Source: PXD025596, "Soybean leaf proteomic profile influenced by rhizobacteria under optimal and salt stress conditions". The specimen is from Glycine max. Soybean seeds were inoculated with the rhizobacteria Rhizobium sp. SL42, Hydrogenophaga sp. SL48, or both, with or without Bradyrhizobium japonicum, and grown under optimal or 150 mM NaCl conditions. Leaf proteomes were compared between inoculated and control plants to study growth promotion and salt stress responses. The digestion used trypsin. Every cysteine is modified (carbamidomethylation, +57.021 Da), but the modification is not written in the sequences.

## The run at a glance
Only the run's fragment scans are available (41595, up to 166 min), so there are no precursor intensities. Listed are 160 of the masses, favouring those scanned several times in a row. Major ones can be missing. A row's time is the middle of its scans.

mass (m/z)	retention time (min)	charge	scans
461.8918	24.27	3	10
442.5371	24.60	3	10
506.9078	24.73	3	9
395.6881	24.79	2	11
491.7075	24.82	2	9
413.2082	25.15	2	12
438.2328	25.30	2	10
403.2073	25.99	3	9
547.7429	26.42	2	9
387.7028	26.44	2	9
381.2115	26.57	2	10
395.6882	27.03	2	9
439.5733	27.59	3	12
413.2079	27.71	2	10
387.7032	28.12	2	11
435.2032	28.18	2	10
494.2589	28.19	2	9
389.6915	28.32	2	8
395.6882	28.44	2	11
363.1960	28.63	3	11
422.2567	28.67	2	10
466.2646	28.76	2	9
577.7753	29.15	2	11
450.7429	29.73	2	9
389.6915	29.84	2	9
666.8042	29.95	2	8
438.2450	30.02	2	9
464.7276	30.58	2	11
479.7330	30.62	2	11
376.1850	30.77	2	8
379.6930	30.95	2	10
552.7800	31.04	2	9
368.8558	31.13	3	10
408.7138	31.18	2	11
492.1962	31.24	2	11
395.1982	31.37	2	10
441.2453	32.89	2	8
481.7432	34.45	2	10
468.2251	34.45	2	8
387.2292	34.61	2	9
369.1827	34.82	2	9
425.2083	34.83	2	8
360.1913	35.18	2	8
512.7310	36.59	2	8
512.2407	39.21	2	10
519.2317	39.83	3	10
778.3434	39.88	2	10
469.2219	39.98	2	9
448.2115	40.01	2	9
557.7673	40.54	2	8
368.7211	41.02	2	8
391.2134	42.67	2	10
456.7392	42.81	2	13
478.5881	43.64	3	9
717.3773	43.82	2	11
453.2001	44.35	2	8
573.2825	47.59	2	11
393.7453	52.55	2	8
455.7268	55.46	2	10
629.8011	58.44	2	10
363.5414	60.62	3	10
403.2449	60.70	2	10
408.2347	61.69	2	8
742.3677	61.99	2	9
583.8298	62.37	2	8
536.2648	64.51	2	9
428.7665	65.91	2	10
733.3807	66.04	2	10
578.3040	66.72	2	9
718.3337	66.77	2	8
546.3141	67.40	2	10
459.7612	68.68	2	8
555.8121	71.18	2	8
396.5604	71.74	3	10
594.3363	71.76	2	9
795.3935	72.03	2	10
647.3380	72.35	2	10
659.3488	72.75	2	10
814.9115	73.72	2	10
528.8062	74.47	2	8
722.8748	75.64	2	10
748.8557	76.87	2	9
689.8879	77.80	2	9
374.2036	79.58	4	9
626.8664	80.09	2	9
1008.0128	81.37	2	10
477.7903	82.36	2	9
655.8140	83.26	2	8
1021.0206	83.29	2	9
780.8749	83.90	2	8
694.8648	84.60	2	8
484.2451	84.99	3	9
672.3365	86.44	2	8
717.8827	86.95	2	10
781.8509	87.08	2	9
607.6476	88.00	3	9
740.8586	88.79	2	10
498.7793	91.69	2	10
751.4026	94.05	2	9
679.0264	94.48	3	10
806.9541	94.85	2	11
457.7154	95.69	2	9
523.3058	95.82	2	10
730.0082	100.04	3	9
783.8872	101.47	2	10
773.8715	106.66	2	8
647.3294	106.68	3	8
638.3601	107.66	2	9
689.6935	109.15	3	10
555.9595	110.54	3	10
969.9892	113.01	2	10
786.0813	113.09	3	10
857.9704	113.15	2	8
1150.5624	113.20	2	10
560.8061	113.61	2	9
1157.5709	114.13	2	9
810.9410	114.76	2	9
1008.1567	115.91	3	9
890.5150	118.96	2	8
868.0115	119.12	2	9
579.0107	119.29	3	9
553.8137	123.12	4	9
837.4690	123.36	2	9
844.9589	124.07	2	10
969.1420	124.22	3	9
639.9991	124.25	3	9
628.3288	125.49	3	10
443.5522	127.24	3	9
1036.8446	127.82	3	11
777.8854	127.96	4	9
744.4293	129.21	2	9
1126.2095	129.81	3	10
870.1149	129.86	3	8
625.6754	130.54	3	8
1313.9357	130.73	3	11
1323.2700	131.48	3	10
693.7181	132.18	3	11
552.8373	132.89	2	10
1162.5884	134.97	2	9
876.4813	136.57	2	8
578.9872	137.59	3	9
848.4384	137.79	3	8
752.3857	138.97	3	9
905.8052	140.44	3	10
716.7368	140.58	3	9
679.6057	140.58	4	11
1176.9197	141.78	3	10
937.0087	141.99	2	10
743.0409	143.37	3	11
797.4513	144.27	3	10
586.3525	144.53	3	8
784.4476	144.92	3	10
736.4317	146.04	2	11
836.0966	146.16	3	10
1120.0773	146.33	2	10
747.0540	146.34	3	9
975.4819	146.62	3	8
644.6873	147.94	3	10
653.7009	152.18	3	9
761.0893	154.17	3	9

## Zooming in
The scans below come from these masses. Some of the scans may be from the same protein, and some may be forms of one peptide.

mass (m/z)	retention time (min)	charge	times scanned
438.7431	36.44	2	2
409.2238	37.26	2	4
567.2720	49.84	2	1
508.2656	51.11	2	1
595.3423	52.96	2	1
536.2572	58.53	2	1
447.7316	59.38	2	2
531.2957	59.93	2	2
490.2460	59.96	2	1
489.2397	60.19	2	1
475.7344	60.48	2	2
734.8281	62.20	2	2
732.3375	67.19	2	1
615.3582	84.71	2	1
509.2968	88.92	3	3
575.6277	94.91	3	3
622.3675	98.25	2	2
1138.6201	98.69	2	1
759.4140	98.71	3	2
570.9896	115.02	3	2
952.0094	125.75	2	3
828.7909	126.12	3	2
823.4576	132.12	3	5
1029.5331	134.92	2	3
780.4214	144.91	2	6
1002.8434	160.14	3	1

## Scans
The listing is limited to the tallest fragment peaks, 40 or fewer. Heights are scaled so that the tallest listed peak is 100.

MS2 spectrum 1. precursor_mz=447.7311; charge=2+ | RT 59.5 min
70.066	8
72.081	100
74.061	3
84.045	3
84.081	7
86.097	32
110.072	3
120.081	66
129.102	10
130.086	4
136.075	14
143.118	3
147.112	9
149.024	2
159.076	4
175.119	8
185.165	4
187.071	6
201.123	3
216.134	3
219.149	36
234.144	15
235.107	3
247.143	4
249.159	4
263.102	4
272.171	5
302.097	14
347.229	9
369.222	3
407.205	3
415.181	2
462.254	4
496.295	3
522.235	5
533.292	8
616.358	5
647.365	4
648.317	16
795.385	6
Potential peptides: {"VFDADLSK": "99%"}
From: PCI domain-containing protein (LOC100791893, I1KTD4)
What each peak is: imm. V (72.081), imm. K-NH3 (84.081), imm. L/I (86.097), imm. F (120.081), y1-H2O (129.102), y1-NH3 (130.086), y1 (147.112), DA-CO internal (159.076), DA internal (187.071), LS internal (201.123), y2-H2O (216.134), a2 (219.149), y2 (234.144), FD-CO internal (235.107), b2 (247.143), FD internal (263.102), DAD internal (302.097), y3 (347.229), DADL internal (415.181), y4 (462.254), y5 (533.292), y6 (648.317), y7 (795.385)

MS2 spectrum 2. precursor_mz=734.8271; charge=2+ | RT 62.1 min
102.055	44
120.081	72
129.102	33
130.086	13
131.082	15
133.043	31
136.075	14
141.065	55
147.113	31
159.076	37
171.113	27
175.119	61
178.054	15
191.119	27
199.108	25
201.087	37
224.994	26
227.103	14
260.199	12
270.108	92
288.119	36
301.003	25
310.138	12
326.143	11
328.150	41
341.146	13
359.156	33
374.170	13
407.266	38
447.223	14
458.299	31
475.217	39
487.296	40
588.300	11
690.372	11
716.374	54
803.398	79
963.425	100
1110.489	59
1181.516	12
Potential peptides: {"GTEAFCSGGDQALR": "99%"}
From: 1,4-dihydroxy-2-naphthoyl-CoA synthase (LOC100807101, C6TE57)
What each peak is: imm. E (102.055), imm. F (120.081), a2 (131.082), imm. C(cam) (133.043), b2-H2O (141.065), b2 (159.076), y1 (175.119), EA internal (201.087), b3-H2O (270.108), b3 (288.119), b4-H2O (341.146), b4 (359.156), y4 (487.296), y7 (716.374), y8 (803.398), y9 (963.425), y10 (1110.489), y11 (1181.516)

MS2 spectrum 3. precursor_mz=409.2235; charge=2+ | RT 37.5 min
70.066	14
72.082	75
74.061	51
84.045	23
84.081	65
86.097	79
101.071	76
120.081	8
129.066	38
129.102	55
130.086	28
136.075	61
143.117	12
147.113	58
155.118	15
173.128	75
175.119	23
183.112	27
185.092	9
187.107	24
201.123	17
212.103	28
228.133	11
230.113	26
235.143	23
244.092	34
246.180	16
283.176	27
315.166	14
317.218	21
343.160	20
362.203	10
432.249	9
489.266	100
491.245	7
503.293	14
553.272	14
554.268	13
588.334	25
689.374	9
Potential peptides: {"GATVGDAVK": "99%"}
From: Mitochondrial phosphate transporter (LOC548006, O80412)
What each peak is: imm. V (72.082), imm. T (74.061), imm. K-NH3 (84.081), a2 (101.071), b2 (129.066), y1-H2O (129.102), y1-NH3 (130.086), y1 (147.113), TV-CO internal (173.128), TV-H2O internal (183.112), TV internal (201.123), b3-H2O (212.103), b3 (230.113), GDA internal (244.092), y2 (246.180), y3 (317.218), VGDA internal (343.160), y4 (432.249), y5 (489.266), y6 (588.334)

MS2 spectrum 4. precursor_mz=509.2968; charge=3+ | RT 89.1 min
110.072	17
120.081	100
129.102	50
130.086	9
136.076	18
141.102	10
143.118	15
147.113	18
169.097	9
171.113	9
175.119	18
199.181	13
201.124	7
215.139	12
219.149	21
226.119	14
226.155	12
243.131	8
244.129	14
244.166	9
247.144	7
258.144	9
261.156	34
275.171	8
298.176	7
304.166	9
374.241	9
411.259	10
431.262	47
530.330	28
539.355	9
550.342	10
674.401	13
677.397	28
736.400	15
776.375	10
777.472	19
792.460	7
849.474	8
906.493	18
Potential peptides: {"APKPPSTGLFVGLNK": "99%"}
From: 60S ribosomal protein L36 (LOC100795507, C6TK30)
What each peak is: imm. F (120.081), y1-H2O (129.102), y1-NH3 (130.086), a2 (141.102), GL-CO internal (143.118), y1 (147.113), b2 (169.097), GL internal (171.113), FV-CO internal (219.149), PK internal (226.155), y2-NH3 (244.129), FV internal (247.144), y2 (261.156), FVG internal (304.166), y3 (374.241), y4 (431.262), y5 (530.330), y6 (677.397), b8 (736.400)

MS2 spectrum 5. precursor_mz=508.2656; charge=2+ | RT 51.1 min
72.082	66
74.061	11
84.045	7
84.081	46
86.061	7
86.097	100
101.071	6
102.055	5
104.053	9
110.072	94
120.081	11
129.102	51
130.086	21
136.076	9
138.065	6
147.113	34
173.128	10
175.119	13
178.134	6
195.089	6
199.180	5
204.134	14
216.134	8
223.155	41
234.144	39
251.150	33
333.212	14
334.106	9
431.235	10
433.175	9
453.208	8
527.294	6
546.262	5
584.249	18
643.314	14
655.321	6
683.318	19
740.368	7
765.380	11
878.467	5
Potential peptides: {"HLSDMVVSK": "99%"}
From: PCI domain-containing protein (LOC100791893, I1KTD4)
What each peak is: imm. V (72.082), imm. K-NH3 (84.081), imm. L/I (86.097), imm. M (104.053), imm. H (110.072), y1-H2O (129.102), y1-NH3 (130.086), y1 (147.113), y2-H2O (216.134), a2 (223.155), y2 (234.144), b2 (251.150), y3 (333.212), SDM internal (334.106), SDMV internal (433.175), b4 (453.208), b5 (584.249), a6 (655.321), b6 (683.318), y7 (765.380), y8 (878.467)

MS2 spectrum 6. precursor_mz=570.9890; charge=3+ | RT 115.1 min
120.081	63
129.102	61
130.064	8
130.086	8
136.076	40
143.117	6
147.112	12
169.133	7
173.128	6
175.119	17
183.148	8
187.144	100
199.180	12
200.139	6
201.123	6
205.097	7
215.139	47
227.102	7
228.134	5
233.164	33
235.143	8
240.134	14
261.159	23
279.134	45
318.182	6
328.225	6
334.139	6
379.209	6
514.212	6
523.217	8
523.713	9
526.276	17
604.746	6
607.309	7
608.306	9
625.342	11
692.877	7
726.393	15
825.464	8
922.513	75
Potential peptides: {"TLLFGEKPVTVFGFR": "99%"}
From: Glyceraldehyde-3-phosphate dehydrogenase (LOC100807342, C6TD56)
What each peak is: imm. F (120.081), VT-CO internal (173.128), y1 (175.119), a2 (187.144), VT internal (201.123), FG internal (205.097), b2 (215.139), LF-CO internal (233.164), LF internal (261.159), LFG internal (318.182), b3 (328.225), FGE internal (334.139), y3 (379.209), y4 (526.276), y5 (625.342), y6 (726.393), y7 (825.464), y8 (922.513)

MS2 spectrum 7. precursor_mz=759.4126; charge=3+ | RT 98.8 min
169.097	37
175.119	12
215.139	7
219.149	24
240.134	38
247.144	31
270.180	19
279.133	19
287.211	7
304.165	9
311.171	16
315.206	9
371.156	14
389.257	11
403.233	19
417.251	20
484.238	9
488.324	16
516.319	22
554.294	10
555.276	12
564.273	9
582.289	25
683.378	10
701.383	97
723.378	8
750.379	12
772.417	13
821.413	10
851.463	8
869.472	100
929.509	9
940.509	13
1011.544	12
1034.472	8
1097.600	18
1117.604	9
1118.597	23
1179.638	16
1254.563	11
Potential peptides: {"VFVGLPTTGGPAPAAAPAPGSELAK": "90%"}
From: Mitochondrial phosphate transporter (LOC548006, O80412)
What each peak is: PA internal (169.097), a2 (219.149), APA internal (240.134), b2 (247.144), VGL internal (270.180), FVG internal (304.165), APAA internal (311.171), PGSE internal (371.156), b4 (403.233), FVGL internal (417.251), PGSEL internal (484.238), a5 (488.324), b5 (516.319), PGSELA internal (555.276), y7-H2O (683.378), y7 (701.383), y8 (772.417), y9-H2O (851.463), y9 (869.472), b10 (929.509), y10 (940.509), y11 (1011.544), b12 (1097.600), y13 (1179.638)

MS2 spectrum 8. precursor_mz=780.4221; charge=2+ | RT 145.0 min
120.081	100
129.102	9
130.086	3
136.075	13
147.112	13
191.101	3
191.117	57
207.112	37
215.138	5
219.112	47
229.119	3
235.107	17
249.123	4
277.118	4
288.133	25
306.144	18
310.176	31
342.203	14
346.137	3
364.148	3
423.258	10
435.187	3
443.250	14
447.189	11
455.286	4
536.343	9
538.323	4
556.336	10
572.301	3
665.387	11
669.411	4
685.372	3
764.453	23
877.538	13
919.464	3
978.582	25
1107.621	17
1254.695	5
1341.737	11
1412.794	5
Potential peptides: {"FASFETIVELIYK": "99%"}
From: Mitochondrial phosphate transporter (LOC548006, O80412)
What each peak is: imm. F (120.081), y1-H2O (129.102), y1-NH3 (130.086), imm. Y (136.075), y1 (147.112), a2 (191.117), SF-CO internal (207.112), TI internal (215.138), b2 (219.112), VE internal (229.119), SF internal (235.107), FE-CO internal (249.123), FE internal (277.118), b3-H2O (288.133), b3 (306.144), y2 (310.176), IVE internal (342.203), SFE-H2O internal (346.137), SFE internal (364.148), y3 (423.258), ASFE internal (435.187), ETIV internal (443.250), IVEL internal (455.286), y4 (536.343), y5 (665.387), y6 (764.453), y7 (877.538), y8 (978.582), y9 (1107.621), y10 (1254.695), y11 (1341.737)

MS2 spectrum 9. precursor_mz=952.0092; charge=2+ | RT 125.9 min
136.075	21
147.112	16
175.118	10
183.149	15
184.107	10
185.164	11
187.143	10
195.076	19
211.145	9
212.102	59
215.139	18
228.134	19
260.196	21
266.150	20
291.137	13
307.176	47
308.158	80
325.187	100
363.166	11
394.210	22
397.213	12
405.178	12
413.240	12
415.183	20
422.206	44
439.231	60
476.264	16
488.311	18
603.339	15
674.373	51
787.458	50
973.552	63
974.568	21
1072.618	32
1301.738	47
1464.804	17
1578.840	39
Potential peptides: {"NPLNYTQVSVLADDILK": "99%"}
From: ATP synthase subunit gamma (LOC100813657, I1KD09)
What each peak is: imm. Y (136.075), y1 (147.112), PL-CO internal (183.149), a2 (184.107), b2-NH3 (195.076), PL internal (211.145), b2 (212.102), LN internal (228.134), y2 (260.196), b3-H2O (307.176), b3-NH3 (308.158), b3 (325.187), LADD internal (415.183), b4-NH3 (422.206), b4 (439.231), y4 (488.311), y5 (603.339), y6 (674.373), y7 (787.458), y9 (973.552), y10 (1072.618), y12 (1301.738), y13 (1464.804), y14 (1578.840)

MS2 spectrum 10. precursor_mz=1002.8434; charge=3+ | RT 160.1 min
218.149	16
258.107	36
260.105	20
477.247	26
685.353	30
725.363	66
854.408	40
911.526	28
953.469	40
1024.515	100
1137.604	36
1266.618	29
Potential peptides: {"IKEEQGLIAEAADLMQEIAVETFGAMAK": "90%"}
From: PCI domain-containing protein (LOC100791893, I1KTD4)
What each peak is: y2 (218.149), EQ internal (258.107), MQ internal (260.105), y5 (477.247), b6 (685.353), y7 (725.363), y8 (854.408), b8 (911.526), y9 (953.469), y10 (1024.515), y11 (1137.604)

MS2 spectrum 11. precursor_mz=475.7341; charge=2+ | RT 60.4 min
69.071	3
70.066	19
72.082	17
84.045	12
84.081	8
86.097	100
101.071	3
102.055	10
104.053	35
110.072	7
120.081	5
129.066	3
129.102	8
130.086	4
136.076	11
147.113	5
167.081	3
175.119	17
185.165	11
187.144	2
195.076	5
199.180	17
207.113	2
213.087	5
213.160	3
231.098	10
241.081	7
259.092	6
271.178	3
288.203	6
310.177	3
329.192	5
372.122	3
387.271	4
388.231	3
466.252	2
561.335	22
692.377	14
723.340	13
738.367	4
Potential peptides: {"EEMSSVLR": "99%"}
From: 60S ribosomal protein L36 (LOC100795507, C6TK30)
What each peak is: imm. V (72.082), imm. E-H2O (84.045), imm. L/I (86.097), a1 (102.055), imm. M (104.053), y1 (175.119), VL-CO internal (185.165), VL internal (213.160), a2 (231.098), b2-H2O (241.081), b2 (259.092), y2-NH3 (271.178), y2 (288.203), b3-H2O (372.122), y3 (387.271), y5 (561.335), y6 (692.377)

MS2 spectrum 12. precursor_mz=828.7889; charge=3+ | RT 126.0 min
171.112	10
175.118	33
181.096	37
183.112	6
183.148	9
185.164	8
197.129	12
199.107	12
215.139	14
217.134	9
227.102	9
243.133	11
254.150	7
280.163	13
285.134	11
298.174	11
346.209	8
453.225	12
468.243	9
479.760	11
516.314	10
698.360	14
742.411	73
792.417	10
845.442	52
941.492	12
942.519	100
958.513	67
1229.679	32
Potential peptides: {"FHSVVQFLPTVSTVLSPEVIER": "90%"}
From: a variant or close relative of ATP synthase subunit gamma (LOC100813657, I1KD09)
What each peak is: PT-CO internal (171.112), y1 (175.118), PT-H2O internal (181.096), PT internal (199.107), IE-CO internal (215.139), PE internal (227.102), IE internal (243.133), PTV-H2O internal (280.163), b2 (285.134), PTV internal (298.174), b4-H2O (453.225), b8²⁺ (479.760), y4 (516.314), b6 (698.360), y6 (742.411), b8-NH3 (941.492), y8 (942.519), b8 (958.513), y11 (1229.679)

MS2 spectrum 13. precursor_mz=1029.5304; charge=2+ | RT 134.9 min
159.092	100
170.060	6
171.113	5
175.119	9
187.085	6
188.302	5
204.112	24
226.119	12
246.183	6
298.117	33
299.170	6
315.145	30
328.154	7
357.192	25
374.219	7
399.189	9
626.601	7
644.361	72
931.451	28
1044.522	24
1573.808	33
Potential peptides: {"GLWQPFTALLGDDPSVDVK": "90%"}
From: ATP synthase subunit gamma (LOC100813657, I1KD09)
What each peak is: imm. W (159.092), b2 (171.113), QP internal (226.119), y2 (246.183), WQ internal (315.145), b3 (357.192), DPSV internal (399.189), y6 (644.361), y10 (1044.522), y15 (1573.808)

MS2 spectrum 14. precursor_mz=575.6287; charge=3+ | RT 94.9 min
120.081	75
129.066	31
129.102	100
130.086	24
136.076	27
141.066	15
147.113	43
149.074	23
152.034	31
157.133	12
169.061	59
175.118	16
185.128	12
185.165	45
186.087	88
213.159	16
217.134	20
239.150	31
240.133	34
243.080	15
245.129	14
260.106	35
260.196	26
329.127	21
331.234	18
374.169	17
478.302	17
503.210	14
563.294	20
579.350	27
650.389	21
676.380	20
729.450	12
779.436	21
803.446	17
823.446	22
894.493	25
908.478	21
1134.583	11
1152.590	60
Potential peptides: {"GQMQKPFEEATFALK": "99%"}
From: Peptidyl-prolyl cis-trans isomerase (LOC100500451, I1MN74)
What each peak is: imm. F (120.081), y1-H2O (129.102), y1-NH3 (130.086), y1 (147.113), AL-CO internal (157.133), b2-NH3 (169.061), AL internal (185.128), b2 (186.087), PF-CO internal (217.134), PF internal (245.129), QM internal (260.106), y2 (260.196), y3 (331.234), PFE internal (374.169), y4 (478.302), PFEE internal (503.210), y5 (579.350), y6 (650.389), y7 (779.436), y8 (908.478), y10-H2O (1134.583), y10 (1152.590)

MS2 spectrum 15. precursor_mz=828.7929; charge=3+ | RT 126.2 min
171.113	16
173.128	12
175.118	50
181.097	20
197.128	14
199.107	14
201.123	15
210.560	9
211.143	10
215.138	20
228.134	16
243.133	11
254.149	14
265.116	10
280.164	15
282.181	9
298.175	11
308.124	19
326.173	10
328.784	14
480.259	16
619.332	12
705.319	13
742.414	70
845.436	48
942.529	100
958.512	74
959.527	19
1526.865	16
Same precursor as scan 12 and at about the same time. Shared peaks include scan 12's b8, y1, y6 and y8.
Potential peptides: {"FHSVVQFLPTVSTVLSPEVIER": "60%", "another sequence or form": "40%"}
From: a variant or close relative of ATP synthase subunit gamma (LOC100813657, I1KD09), if the peptide is right
What each peak is: PT-CO internal (171.113), TV-CO internal (173.128), y1 (175.118), PT-H2O internal (181.097), PT internal (199.107), TV internal (201.123), VQ internal (228.134), PTV internal (298.175), PEV internal (326.173), b11-H2O²⁺ (619.332), y6 (742.414), b7 (845.436), y8 (942.529), b8 (958.512), y14 (1526.865)

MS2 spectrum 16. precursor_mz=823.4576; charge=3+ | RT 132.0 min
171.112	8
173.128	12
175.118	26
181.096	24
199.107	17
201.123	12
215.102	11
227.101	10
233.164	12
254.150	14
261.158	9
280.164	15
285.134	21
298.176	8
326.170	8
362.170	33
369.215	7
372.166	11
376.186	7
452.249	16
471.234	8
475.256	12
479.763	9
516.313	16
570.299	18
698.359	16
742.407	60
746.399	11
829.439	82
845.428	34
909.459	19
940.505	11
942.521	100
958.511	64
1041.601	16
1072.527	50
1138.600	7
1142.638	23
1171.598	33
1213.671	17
Potential peptides: {"FHSVVQFLPTVATVLSPEVIER": "99%"}
From: ATP synthase subunit gamma (LOC100813657, I1KD09)
What each peak is: VA internal (171.112), TV-CO internal (173.128), y1 (175.118), PT-H2O internal (181.096), PT internal (199.107), TV internal (201.123), PE internal (227.101), FL-CO internal (233.164), FL internal (261.158), PTV-H2O internal (280.164), b2 (285.134), PTV internal (298.176), PEV internal (326.170), PTVA internal (369.215), b3 (372.166), b4 (471.234), b8²⁺ (479.763), y4 (516.313), b5 (570.299), b6 (698.359), y6 (742.407), y7 (829.439), b7 (845.428), b8-H2O (940.505), y8 (942.521), b8 (958.511), b10-H2O (1138.600), y10 (1142.638), y11 (1213.671)

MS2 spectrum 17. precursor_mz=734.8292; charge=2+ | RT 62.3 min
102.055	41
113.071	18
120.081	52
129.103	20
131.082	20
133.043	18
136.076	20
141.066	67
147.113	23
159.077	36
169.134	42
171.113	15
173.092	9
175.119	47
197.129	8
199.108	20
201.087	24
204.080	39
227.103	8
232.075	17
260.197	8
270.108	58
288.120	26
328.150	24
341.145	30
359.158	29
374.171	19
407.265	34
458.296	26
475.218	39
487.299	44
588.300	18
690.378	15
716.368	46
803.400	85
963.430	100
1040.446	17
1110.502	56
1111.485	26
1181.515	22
The same precursor as scan 2 and at about the same time. The peaks in common include scan 2's b3, b4, y1, y4, y7, y8, y9 and y10.
Potential peptides: {"GTEAFCSGGDQALR": "99%"}
From: 1,4-dihydroxy-2-naphthoyl-CoA synthase (LOC100807101, C6TE57)
What each peak is: imm. E (102.055), imm. F (120.081), a2 (131.082), imm. C(cam) (133.043), b2-H2O (141.066), b2 (159.077), EA-CO internal (173.092), y1 (175.119), EA internal (201.087), b3-H2O (270.108), b3 (288.120), b4-H2O (341.145), b4 (359.158), y4 (487.299), y7 (716.368), y8 (803.400), y9 (963.430), y10 (1110.502)

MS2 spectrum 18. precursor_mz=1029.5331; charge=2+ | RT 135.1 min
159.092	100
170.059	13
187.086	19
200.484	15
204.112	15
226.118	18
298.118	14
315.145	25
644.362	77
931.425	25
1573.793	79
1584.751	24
Potential peptides: {"GLWQPFTALLGDDPSVDVK": "60%", "another sequence or form": "40%"}
From: ATP synthase subunit gamma (LOC100813657, I1KD09), if the peptide is right
What each peak is: imm. W (159.092), QP internal (226.118), WQ internal (315.145), y6 (644.362), y9 (931.425), y15 (1573.793)

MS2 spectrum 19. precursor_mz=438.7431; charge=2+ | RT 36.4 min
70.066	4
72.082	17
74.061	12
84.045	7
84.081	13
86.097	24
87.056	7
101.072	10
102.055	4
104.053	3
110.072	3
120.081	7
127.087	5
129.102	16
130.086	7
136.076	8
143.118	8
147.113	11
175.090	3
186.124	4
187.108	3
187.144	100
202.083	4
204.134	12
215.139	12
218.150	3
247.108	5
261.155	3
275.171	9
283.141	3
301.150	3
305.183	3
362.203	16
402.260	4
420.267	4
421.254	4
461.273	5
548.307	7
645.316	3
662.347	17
Potential peptides: {"TLNSVSAGK": "99%"}
From: PCI domain-containing protein (LOC100791893, I1KTD4)
What each peak is: imm. V (72.082), a1 (74.061), imm. K-NH3 (84.081), imm. L/I (86.097), imm. N (87.056), y1-H2O (129.102), y1-NH3 (130.086), y1 (147.113), y2-H2O (186.124), y2-NH3 (187.108), a2 (187.144), NS internal (202.083), y2 (204.134), b2 (215.139), y3 (275.171), NSV-H2O internal (283.141), NSV internal (301.150), y4 (362.203), y5 (461.273), y6 (548.307), y7-NH3 (645.316), y7 (662.347)

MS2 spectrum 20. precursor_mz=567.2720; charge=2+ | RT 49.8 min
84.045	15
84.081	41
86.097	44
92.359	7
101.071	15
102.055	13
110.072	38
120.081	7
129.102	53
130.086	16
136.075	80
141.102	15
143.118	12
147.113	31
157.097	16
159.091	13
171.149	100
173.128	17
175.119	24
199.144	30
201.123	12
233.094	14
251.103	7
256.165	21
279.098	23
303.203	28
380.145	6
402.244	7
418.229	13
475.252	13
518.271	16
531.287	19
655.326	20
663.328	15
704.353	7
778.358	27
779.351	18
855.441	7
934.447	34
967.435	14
Potential peptides: {"YDTVHGQWK": "99%"}
From: Glyceraldehyde-3-phosphate dehydrogenase (LOC100807342, C6TD56)
What each peak is: imm. Q-NH3 (84.045), imm. K-NH3 (84.081), imm. Q (101.071), imm. H (110.072), y1-H2O (129.102), y1-NH3 (130.086), imm. Y (136.075), y1 (147.113), imm. W (159.091), a2 (251.103), b2 (279.098), b3 (380.145), y4 (518.271), y5 (655.326), y7 (855.441)

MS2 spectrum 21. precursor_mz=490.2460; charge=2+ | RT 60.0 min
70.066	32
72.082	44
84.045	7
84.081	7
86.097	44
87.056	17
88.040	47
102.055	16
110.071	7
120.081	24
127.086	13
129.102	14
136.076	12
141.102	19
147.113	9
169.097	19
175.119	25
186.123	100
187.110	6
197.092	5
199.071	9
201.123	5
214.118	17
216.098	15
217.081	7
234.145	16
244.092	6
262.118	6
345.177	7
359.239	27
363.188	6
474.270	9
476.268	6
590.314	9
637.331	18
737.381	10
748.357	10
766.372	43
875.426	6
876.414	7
Potential peptides: {"NVEYDALR": "99%"}
From: ATP synthase subunit gamma (LOC100813657, I1KD09)
What each peak is: imm. V (72.082), imm. E-H2O (84.045), imm. L/I (86.097), a1 (87.056), imm. D (88.040), imm. E (102.055), imm. Y (136.076), y1 (175.119), a2 (186.123), b2-NH3 (197.092), b2 (214.118), y3 (359.239), y4 (474.270), y5 (637.331), y6-H2O (748.357), y6 (766.372)

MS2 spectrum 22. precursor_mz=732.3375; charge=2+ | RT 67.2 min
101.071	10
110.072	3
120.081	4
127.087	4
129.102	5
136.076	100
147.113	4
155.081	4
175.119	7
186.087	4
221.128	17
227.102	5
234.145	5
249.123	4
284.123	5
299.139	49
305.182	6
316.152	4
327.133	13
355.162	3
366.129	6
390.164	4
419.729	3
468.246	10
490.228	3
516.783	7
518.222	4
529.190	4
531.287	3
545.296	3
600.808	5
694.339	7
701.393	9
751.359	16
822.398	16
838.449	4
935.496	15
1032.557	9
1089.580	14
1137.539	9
Potential peptides: {"YYSDIAGPEYASK": "99%"}
From: Mitochondrial phosphate transporter (LOC548006, O80412)
What each peak is: GP-CO internal (127.087), y1-H2O (129.102), imm. Y (136.076), y1 (147.113), GP internal (155.081), PE internal (227.102), y2 (234.145), GPE internal (284.123), a2 (299.139), y3 (305.182), SDI internal (316.152), b2 (327.133), AGPE internal (355.162), YSD internal (366.129), PEY internal (390.164), y4 (468.246), b4 (529.190), y6 (694.339), y7 (751.359), y8 (822.398), y11 (1137.539)

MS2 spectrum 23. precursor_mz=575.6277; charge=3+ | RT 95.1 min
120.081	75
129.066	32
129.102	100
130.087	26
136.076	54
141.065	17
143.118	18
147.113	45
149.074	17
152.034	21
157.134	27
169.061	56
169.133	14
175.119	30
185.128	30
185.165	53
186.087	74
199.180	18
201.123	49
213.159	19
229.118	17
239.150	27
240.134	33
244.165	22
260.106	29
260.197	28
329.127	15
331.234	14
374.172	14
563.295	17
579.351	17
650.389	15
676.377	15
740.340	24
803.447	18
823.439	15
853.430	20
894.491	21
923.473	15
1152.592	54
The same precursor as scan 14 and at about the same time. The peaks in common include scan 14's b2, y1, y2, y3, y5, y6 and y10.
Potential peptides: {"GQMQKPFEEATFALK": "99%"}
From: Peptidyl-prolyl cis-trans isomerase (LOC100500451, I1MN74)
What each peak is: imm. F (120.081), y1-H2O (129.102), y1-NH3 (130.087), y1 (147.113), b2-NH3 (169.061), b2 (186.087), y2 (260.197), y3 (331.234), PFE internal (374.172), y5 (579.351), y6 (650.389), y10 (1152.592)

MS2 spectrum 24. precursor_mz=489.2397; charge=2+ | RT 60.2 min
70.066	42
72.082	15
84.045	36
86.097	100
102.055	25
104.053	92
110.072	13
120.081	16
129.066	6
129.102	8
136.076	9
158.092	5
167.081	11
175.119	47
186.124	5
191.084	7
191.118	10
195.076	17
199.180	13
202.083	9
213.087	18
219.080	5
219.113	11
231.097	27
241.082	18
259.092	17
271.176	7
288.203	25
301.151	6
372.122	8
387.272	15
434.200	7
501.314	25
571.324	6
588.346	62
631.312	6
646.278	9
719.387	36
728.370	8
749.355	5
Potential peptides: {"EEMSNVLR": "99%"}
From: a variant or close relative of 60S ribosomal protein L36 (LOC100795507, C6TK30)
What each peak is: imm. V (72.082), imm. E-H2O (84.045), imm. L/I (86.097), a1 (102.055), imm. M (104.053), y1-NH3 (158.092), y1 (175.119), MS-CO internal (191.084), SN internal (202.083), MS internal (219.080), a2 (231.097), b2-H2O (241.082), b2 (259.092), y2-NH3 (271.176), y2 (288.203), SNV internal (301.151), b3-H2O (372.122), y3 (387.272), y4 (501.314), y5-NH3 (571.324), y5 (588.346), y6 (719.387)

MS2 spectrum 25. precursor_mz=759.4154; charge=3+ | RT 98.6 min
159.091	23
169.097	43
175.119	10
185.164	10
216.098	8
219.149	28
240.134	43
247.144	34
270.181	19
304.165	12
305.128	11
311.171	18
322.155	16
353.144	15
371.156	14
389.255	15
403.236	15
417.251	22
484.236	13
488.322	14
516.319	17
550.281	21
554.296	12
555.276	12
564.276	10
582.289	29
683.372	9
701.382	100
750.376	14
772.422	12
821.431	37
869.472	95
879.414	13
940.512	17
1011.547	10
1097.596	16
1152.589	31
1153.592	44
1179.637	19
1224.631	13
The same precursor as scan 7 and at about the same time. The peaks in common include scan 7's b5, b12, y7, y8, y9, y10, y11 and y13.
Potential peptides: {"VFVGLPTTGGPAPAAAPAPGSELAK": "90%"}
From: Mitochondrial phosphate transporter (LOC548006, O80412)
What each peak is: PA internal (169.097), TGG internal (216.098), a2 (219.149), APA internal (240.134), b2 (247.144), VGL internal (270.181), FVG internal (304.165), APAA internal (311.171), PGSE internal (371.156), b4 (403.236), FVGL internal (417.251), PGSEL internal (484.236), a5 (488.322), b5 (516.319), PGSELA internal (555.276), y7-H2O (683.372), y7 (701.382), y8 (772.422), y9 (869.472), y10 (940.512), y11 (1011.547), b12 (1097.596), y13 (1179.637)

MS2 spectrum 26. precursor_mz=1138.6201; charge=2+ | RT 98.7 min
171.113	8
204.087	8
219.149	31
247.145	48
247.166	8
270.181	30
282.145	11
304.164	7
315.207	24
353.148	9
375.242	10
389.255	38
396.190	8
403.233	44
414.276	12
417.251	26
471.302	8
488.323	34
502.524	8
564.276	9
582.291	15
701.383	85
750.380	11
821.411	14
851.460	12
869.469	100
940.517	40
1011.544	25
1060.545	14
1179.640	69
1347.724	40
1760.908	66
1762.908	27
The same neutral mass as scan 25, in a different charge state and at about the same time. Recurring here: that scan's b2, b4, y7, y9, y10, y11 and y13.
Potential peptides: {"VFVGLPTTGGPAPAAAPAPGSELAK": "90%"}
From: Mitochondrial phosphate transporter (LOC548006, O80412)
What each peak is: GL internal (171.113), a2 (219.149), b2 (247.145), VGL internal (270.181), FVG internal (304.164), b4 (403.233), FVGL internal (417.251), y7 (701.383), y9-H2O (851.460), y9 (869.469), y10 (940.517), y11 (1011.544), y13 (1179.640), y15 (1347.724), y20 (1760.908)

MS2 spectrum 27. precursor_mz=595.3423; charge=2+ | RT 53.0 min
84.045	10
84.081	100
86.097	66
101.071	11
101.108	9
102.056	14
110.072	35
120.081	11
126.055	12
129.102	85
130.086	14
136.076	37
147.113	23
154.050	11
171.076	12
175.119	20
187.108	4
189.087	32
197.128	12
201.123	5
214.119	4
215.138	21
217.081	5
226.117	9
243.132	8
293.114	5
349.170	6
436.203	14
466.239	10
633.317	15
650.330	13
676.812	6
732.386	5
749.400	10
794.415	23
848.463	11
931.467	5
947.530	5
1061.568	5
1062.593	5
Potential peptides: {"KNVVVTISSDK": "99%"}
From: ATP synthase subunit gamma (LOC100813657, I1KD09)
What each peak is: imm. K-NH3 (84.081), imm. L/I (86.097), a1 (101.108), y1-H2O (129.102), y1-NH3 (130.086), y1 (147.113), b2-NH3 (226.117), y3 (349.170), y4 (436.203), y6-NH3 (633.317), y6 (650.330), y7-NH3 (732.386), y7 (749.400), y8 (848.463), y9 (947.530), y10 (1061.568)

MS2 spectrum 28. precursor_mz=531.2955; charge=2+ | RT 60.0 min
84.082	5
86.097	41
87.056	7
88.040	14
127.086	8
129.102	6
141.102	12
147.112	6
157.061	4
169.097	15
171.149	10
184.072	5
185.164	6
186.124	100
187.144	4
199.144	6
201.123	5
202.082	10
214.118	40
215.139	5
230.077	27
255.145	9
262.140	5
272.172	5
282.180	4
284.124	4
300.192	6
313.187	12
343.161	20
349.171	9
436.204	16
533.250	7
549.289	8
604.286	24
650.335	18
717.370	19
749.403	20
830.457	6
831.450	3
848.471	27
Relative to scan 27, the neutral mass is about 128.09 Da lighter. Shared peaks include that scan's y1, y3, y4, y6, y7 and y8.
Potential peptides: {"NVVVTISSDK": "99%"}
From: ATP synthase subunit gamma (LOC100813657, I1KD09)
What each peak is: imm. K-NH3 (84.082), imm. L/I (86.097), a1 (87.056), imm. D (88.040), y1-H2O (129.102), y1 (147.112), VV-CO internal (171.149), a2 (186.124), TI-CO internal (187.144), VV internal (199.144), VT internal (201.123), b2 (214.118), TI internal (215.139), y2 (262.140), VVT-H2O internal (282.180), VVT internal (300.192), b3 (313.187), y3 (349.171), y4 (436.204), y5 (549.289), y6 (650.335), y7 (749.403), y8-H2O (830.457), y8-NH3 (831.450), y8 (848.471)

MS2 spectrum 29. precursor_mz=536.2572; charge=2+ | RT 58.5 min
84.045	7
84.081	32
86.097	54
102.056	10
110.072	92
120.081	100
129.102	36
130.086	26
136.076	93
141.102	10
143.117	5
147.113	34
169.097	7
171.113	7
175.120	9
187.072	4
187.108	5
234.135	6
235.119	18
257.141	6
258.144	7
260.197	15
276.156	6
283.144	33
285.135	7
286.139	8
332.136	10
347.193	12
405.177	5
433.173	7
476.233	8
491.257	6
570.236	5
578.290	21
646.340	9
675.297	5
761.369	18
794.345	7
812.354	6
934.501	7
Potential peptides: {"FYDAVEAEK": "90%"}
From: 1,4-dihydroxy-2-naphthoyl-CoA synthase (LOC100807101, C6TE57)
What each peak is: imm. E-H2O (84.045), imm. K-NH3 (84.081), imm. E (102.056), imm. F (120.081), y1-H2O (129.102), y1-NH3 (130.086), imm. Y (136.076), AV-CO internal (143.117), y1 (147.113), AV internal (171.113), DA internal (187.072), y2-H2O (258.144), y2 (276.156), a2 (283.144), DAV internal (286.139), y3 (347.193), y4 (476.233), y6 (646.340), y7 (761.369)

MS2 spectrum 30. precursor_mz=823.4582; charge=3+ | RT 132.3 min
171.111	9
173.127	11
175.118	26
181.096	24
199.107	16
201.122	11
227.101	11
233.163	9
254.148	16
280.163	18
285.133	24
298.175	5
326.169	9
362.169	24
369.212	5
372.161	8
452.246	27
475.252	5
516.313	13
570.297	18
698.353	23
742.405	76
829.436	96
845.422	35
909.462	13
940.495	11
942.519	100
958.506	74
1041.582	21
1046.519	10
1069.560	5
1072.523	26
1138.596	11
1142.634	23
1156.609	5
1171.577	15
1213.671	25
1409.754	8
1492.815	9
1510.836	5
Same precursor as scan 16 and at about the same time. Recurring here: that scan's b8, y1, y4, y6, y7, y8, y10 and y11.
Potential peptides: {"FHSVVQFLPTVATVLSPEVIER": "99%"}
From: ATP synthase subunit gamma (LOC100813657, I1KD09)
What each peak is: VA internal (171.111), TV-CO internal (173.127), y1 (175.118), PT-H2O internal (181.096), PT internal (199.107), TV internal (201.122), PE internal (227.101), PTV-H2O internal (280.163), b2 (285.133), PTV internal (298.175), PEV internal (326.169), PTVA internal (369.212), b3 (372.161), y4 (516.313), b5 (570.297), b6 (698.353), y6 (742.405), y7 (829.436), b7 (845.422), b8-H2O (940.495), y8 (942.519), b8 (958.506), y9 (1041.582), b10-H2O (1138.596), y10 (1142.634), b10 (1156.609), y11 (1213.671), b13-H2O (1409.754), y14-H2O (1492.815), y14 (1510.836)

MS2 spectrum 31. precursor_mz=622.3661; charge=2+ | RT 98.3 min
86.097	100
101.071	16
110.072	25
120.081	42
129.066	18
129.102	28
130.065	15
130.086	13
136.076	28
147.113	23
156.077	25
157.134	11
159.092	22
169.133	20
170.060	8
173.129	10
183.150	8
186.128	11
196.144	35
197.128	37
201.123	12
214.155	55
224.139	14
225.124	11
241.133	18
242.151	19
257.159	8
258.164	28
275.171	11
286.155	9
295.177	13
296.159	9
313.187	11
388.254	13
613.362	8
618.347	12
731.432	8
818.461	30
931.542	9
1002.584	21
Potential peptides: {"QIALSLTELQK": "99%"}
From: ATP synthase subunit gamma (LOC100813657, I1KD09)
What each peak is: imm. L/I (86.097), a1 (101.071), y1-H2O (129.102), y1-NH3 (130.086), y1 (147.113), LS-CO internal (173.129), LS internal (201.123), a2 (214.155), b2-H2O (224.139), b2-NH3 (225.124), b2 (242.151), y2-H2O (257.159), y2 (275.171), b3-H2O (295.177), b3-NH3 (296.159), b3 (313.187), y3 (388.254), prec-H2O²⁺ (613.362), y5 (618.347), y6 (731.432), y7 (818.461), y8 (931.542), y9 (1002.584)

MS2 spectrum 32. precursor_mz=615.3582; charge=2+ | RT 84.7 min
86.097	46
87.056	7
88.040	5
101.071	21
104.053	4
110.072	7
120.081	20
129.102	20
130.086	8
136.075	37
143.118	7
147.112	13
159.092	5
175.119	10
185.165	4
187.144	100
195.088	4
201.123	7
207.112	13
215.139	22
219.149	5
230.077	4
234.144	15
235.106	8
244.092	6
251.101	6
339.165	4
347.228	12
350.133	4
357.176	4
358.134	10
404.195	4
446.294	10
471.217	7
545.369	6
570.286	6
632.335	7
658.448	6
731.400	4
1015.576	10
Potential peptides: {"TLNDQIVVLSK": "99%"}
From: PCI domain-containing protein (LOC100791893, I1KTD4)
What each peak is: imm. L/I (86.097), imm. N (87.056), imm. D (88.040), imm. Q (101.071), y1-H2O (129.102), y1-NH3 (130.086), y1 (147.112), a2 (187.144), LS internal (201.123), b2 (215.139), ND internal (230.077), y2 (234.144), DQ internal (244.092), y3 (347.228), DQI internal (357.176), NDQ internal (358.134), y4 (446.294), LNDQ internal (471.217), y5 (545.369), y6 (658.448), y9 (1015.576)

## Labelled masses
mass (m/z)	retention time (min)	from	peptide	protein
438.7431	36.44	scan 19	TLNSVSAGK	PCI domain-containing protein (I1KTD4)
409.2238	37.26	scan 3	GATVGDAVK	Mitochondrial phosphate transporter (O80412)
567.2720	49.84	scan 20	YDTVHGQWK	Glyceraldehyde-3-phosphate dehydrogenase (C6TD56)
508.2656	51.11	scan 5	HLSDMVVSK	PCI domain-containing protein (I1KTD4)
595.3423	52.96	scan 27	KNVVVTISSDK	ATP synthase subunit gamma (I1KD09)
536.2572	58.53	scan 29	FYDAVEAEK	1,4-dihydroxy-2-naphthoyl-CoA synthase (C6TE57)
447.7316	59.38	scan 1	VFDADLSK	PCI domain-containing protein (I1KTD4)
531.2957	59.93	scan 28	NVVVTISSDK	ATP synthase subunit gamma (I1KD09)
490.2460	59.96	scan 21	NVEYDALR	ATP synthase subunit gamma (I1KD09)
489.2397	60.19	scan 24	EEMSNVLR	a variant or close relative of 60S ribosomal protein L36 (C6TK30)
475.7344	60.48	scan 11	EEMSSVLR	60S ribosomal protein L36 (C6TK30)
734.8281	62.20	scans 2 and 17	GTEAFCSGGDQALR	1,4-dihydroxy-2-naphthoyl-CoA synthase (C6TE57)
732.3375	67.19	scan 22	YYSDIAGPEYASK	Mitochondrial phosphate transporter (O80412)
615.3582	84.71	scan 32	TLNDQIVVLSK	PCI domain-containing protein (I1KTD4)
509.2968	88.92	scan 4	APKPPSTGLFVGLNK	60S ribosomal protein L36 (C6TK30)
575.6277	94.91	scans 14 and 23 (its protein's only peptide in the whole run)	GQMQKPFEEATFALK	Peptidyl-prolyl cis-trans isomerase (I1MN74) (rests on one peptide)
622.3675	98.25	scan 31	QIALSLTELQK	ATP synthase subunit gamma (I1KD09)
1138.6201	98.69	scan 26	VFVGLPTTGGPAPAAAPAPGSELAK	Mitochondrial phosphate transporter (O80412)
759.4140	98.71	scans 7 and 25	VFVGLPTTGGPAPAAAPAPGSELAK	Mitochondrial phosphate transporter (O80412)
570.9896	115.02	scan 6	TLLFGEKPVTVFGFR	Glyceraldehyde-3-phosphate dehydrogenase (C6TD56)
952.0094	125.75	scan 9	NPLNYTQVSVLADDILK	ATP synthase subunit gamma (I1KD09)
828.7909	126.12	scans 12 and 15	FHSVVQFLPTVSTVLSPEVIER	a variant or close relative of ATP synthase subunit gamma (I1KD09)
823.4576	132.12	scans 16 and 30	FHSVVQFLPTVATVLSPEVIER	ATP synthase subunit gamma (I1KD09)
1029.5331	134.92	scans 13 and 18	GLWQPFTALLGDDPSVDVK	ATP synthase subunit gamma (I1KD09)
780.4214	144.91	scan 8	FASFETIVELIYK	Mitochondrial phosphate transporter (O80412)
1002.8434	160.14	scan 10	IKEEQGLIAEAADLMQEIAVETFGAMAK	PCI domain-containing protein (I1KTD4)

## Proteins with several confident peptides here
- Scans 1, 5, 10, 19 and 32: 5 peptides of PCI domain-containing protein (LOC100791893, I1KTD4). These scans cover residues 88-98, 133-141, 158-185, 219-226 and 413-421 of its 480 residues.
- Scans 2, 17 and 29: 2 peptides of 1,4-dihydroxy-2-naphthoyl-CoA synthase (LOC100807101, C6TE57). These scans cover residues 133-146 and 243-251 of its 339 residues.
- Scans 3, 7, 8, 22, 25 and 26: 4 peptides of Mitochondrial phosphate transporter (LOC548006, O80412). These scans cover residues 158-170, 246-258, 307-315 and 350-374 of its 375 residues.
- Scans 4, 11 and 24: 3 peptides of 60S ribosomal protein L36 (LOC100795507, C6TK30) or of its close relatives.
- Scans 6 and 20: 2 peptides of Glyceraldehyde-3-phosphate dehydrogenase (LOC100807342, C6TD56). These scans cover residues 52-60 and 71-85 of its 340 residues.
- Scans 9, 12, 13, 16, 21, 27, 28, 30 and 31: 8 peptides of ATP synthase subunit gamma (LOC100813657, I1KD09) or of its close relatives. Scans 15 and 18 may belong here too.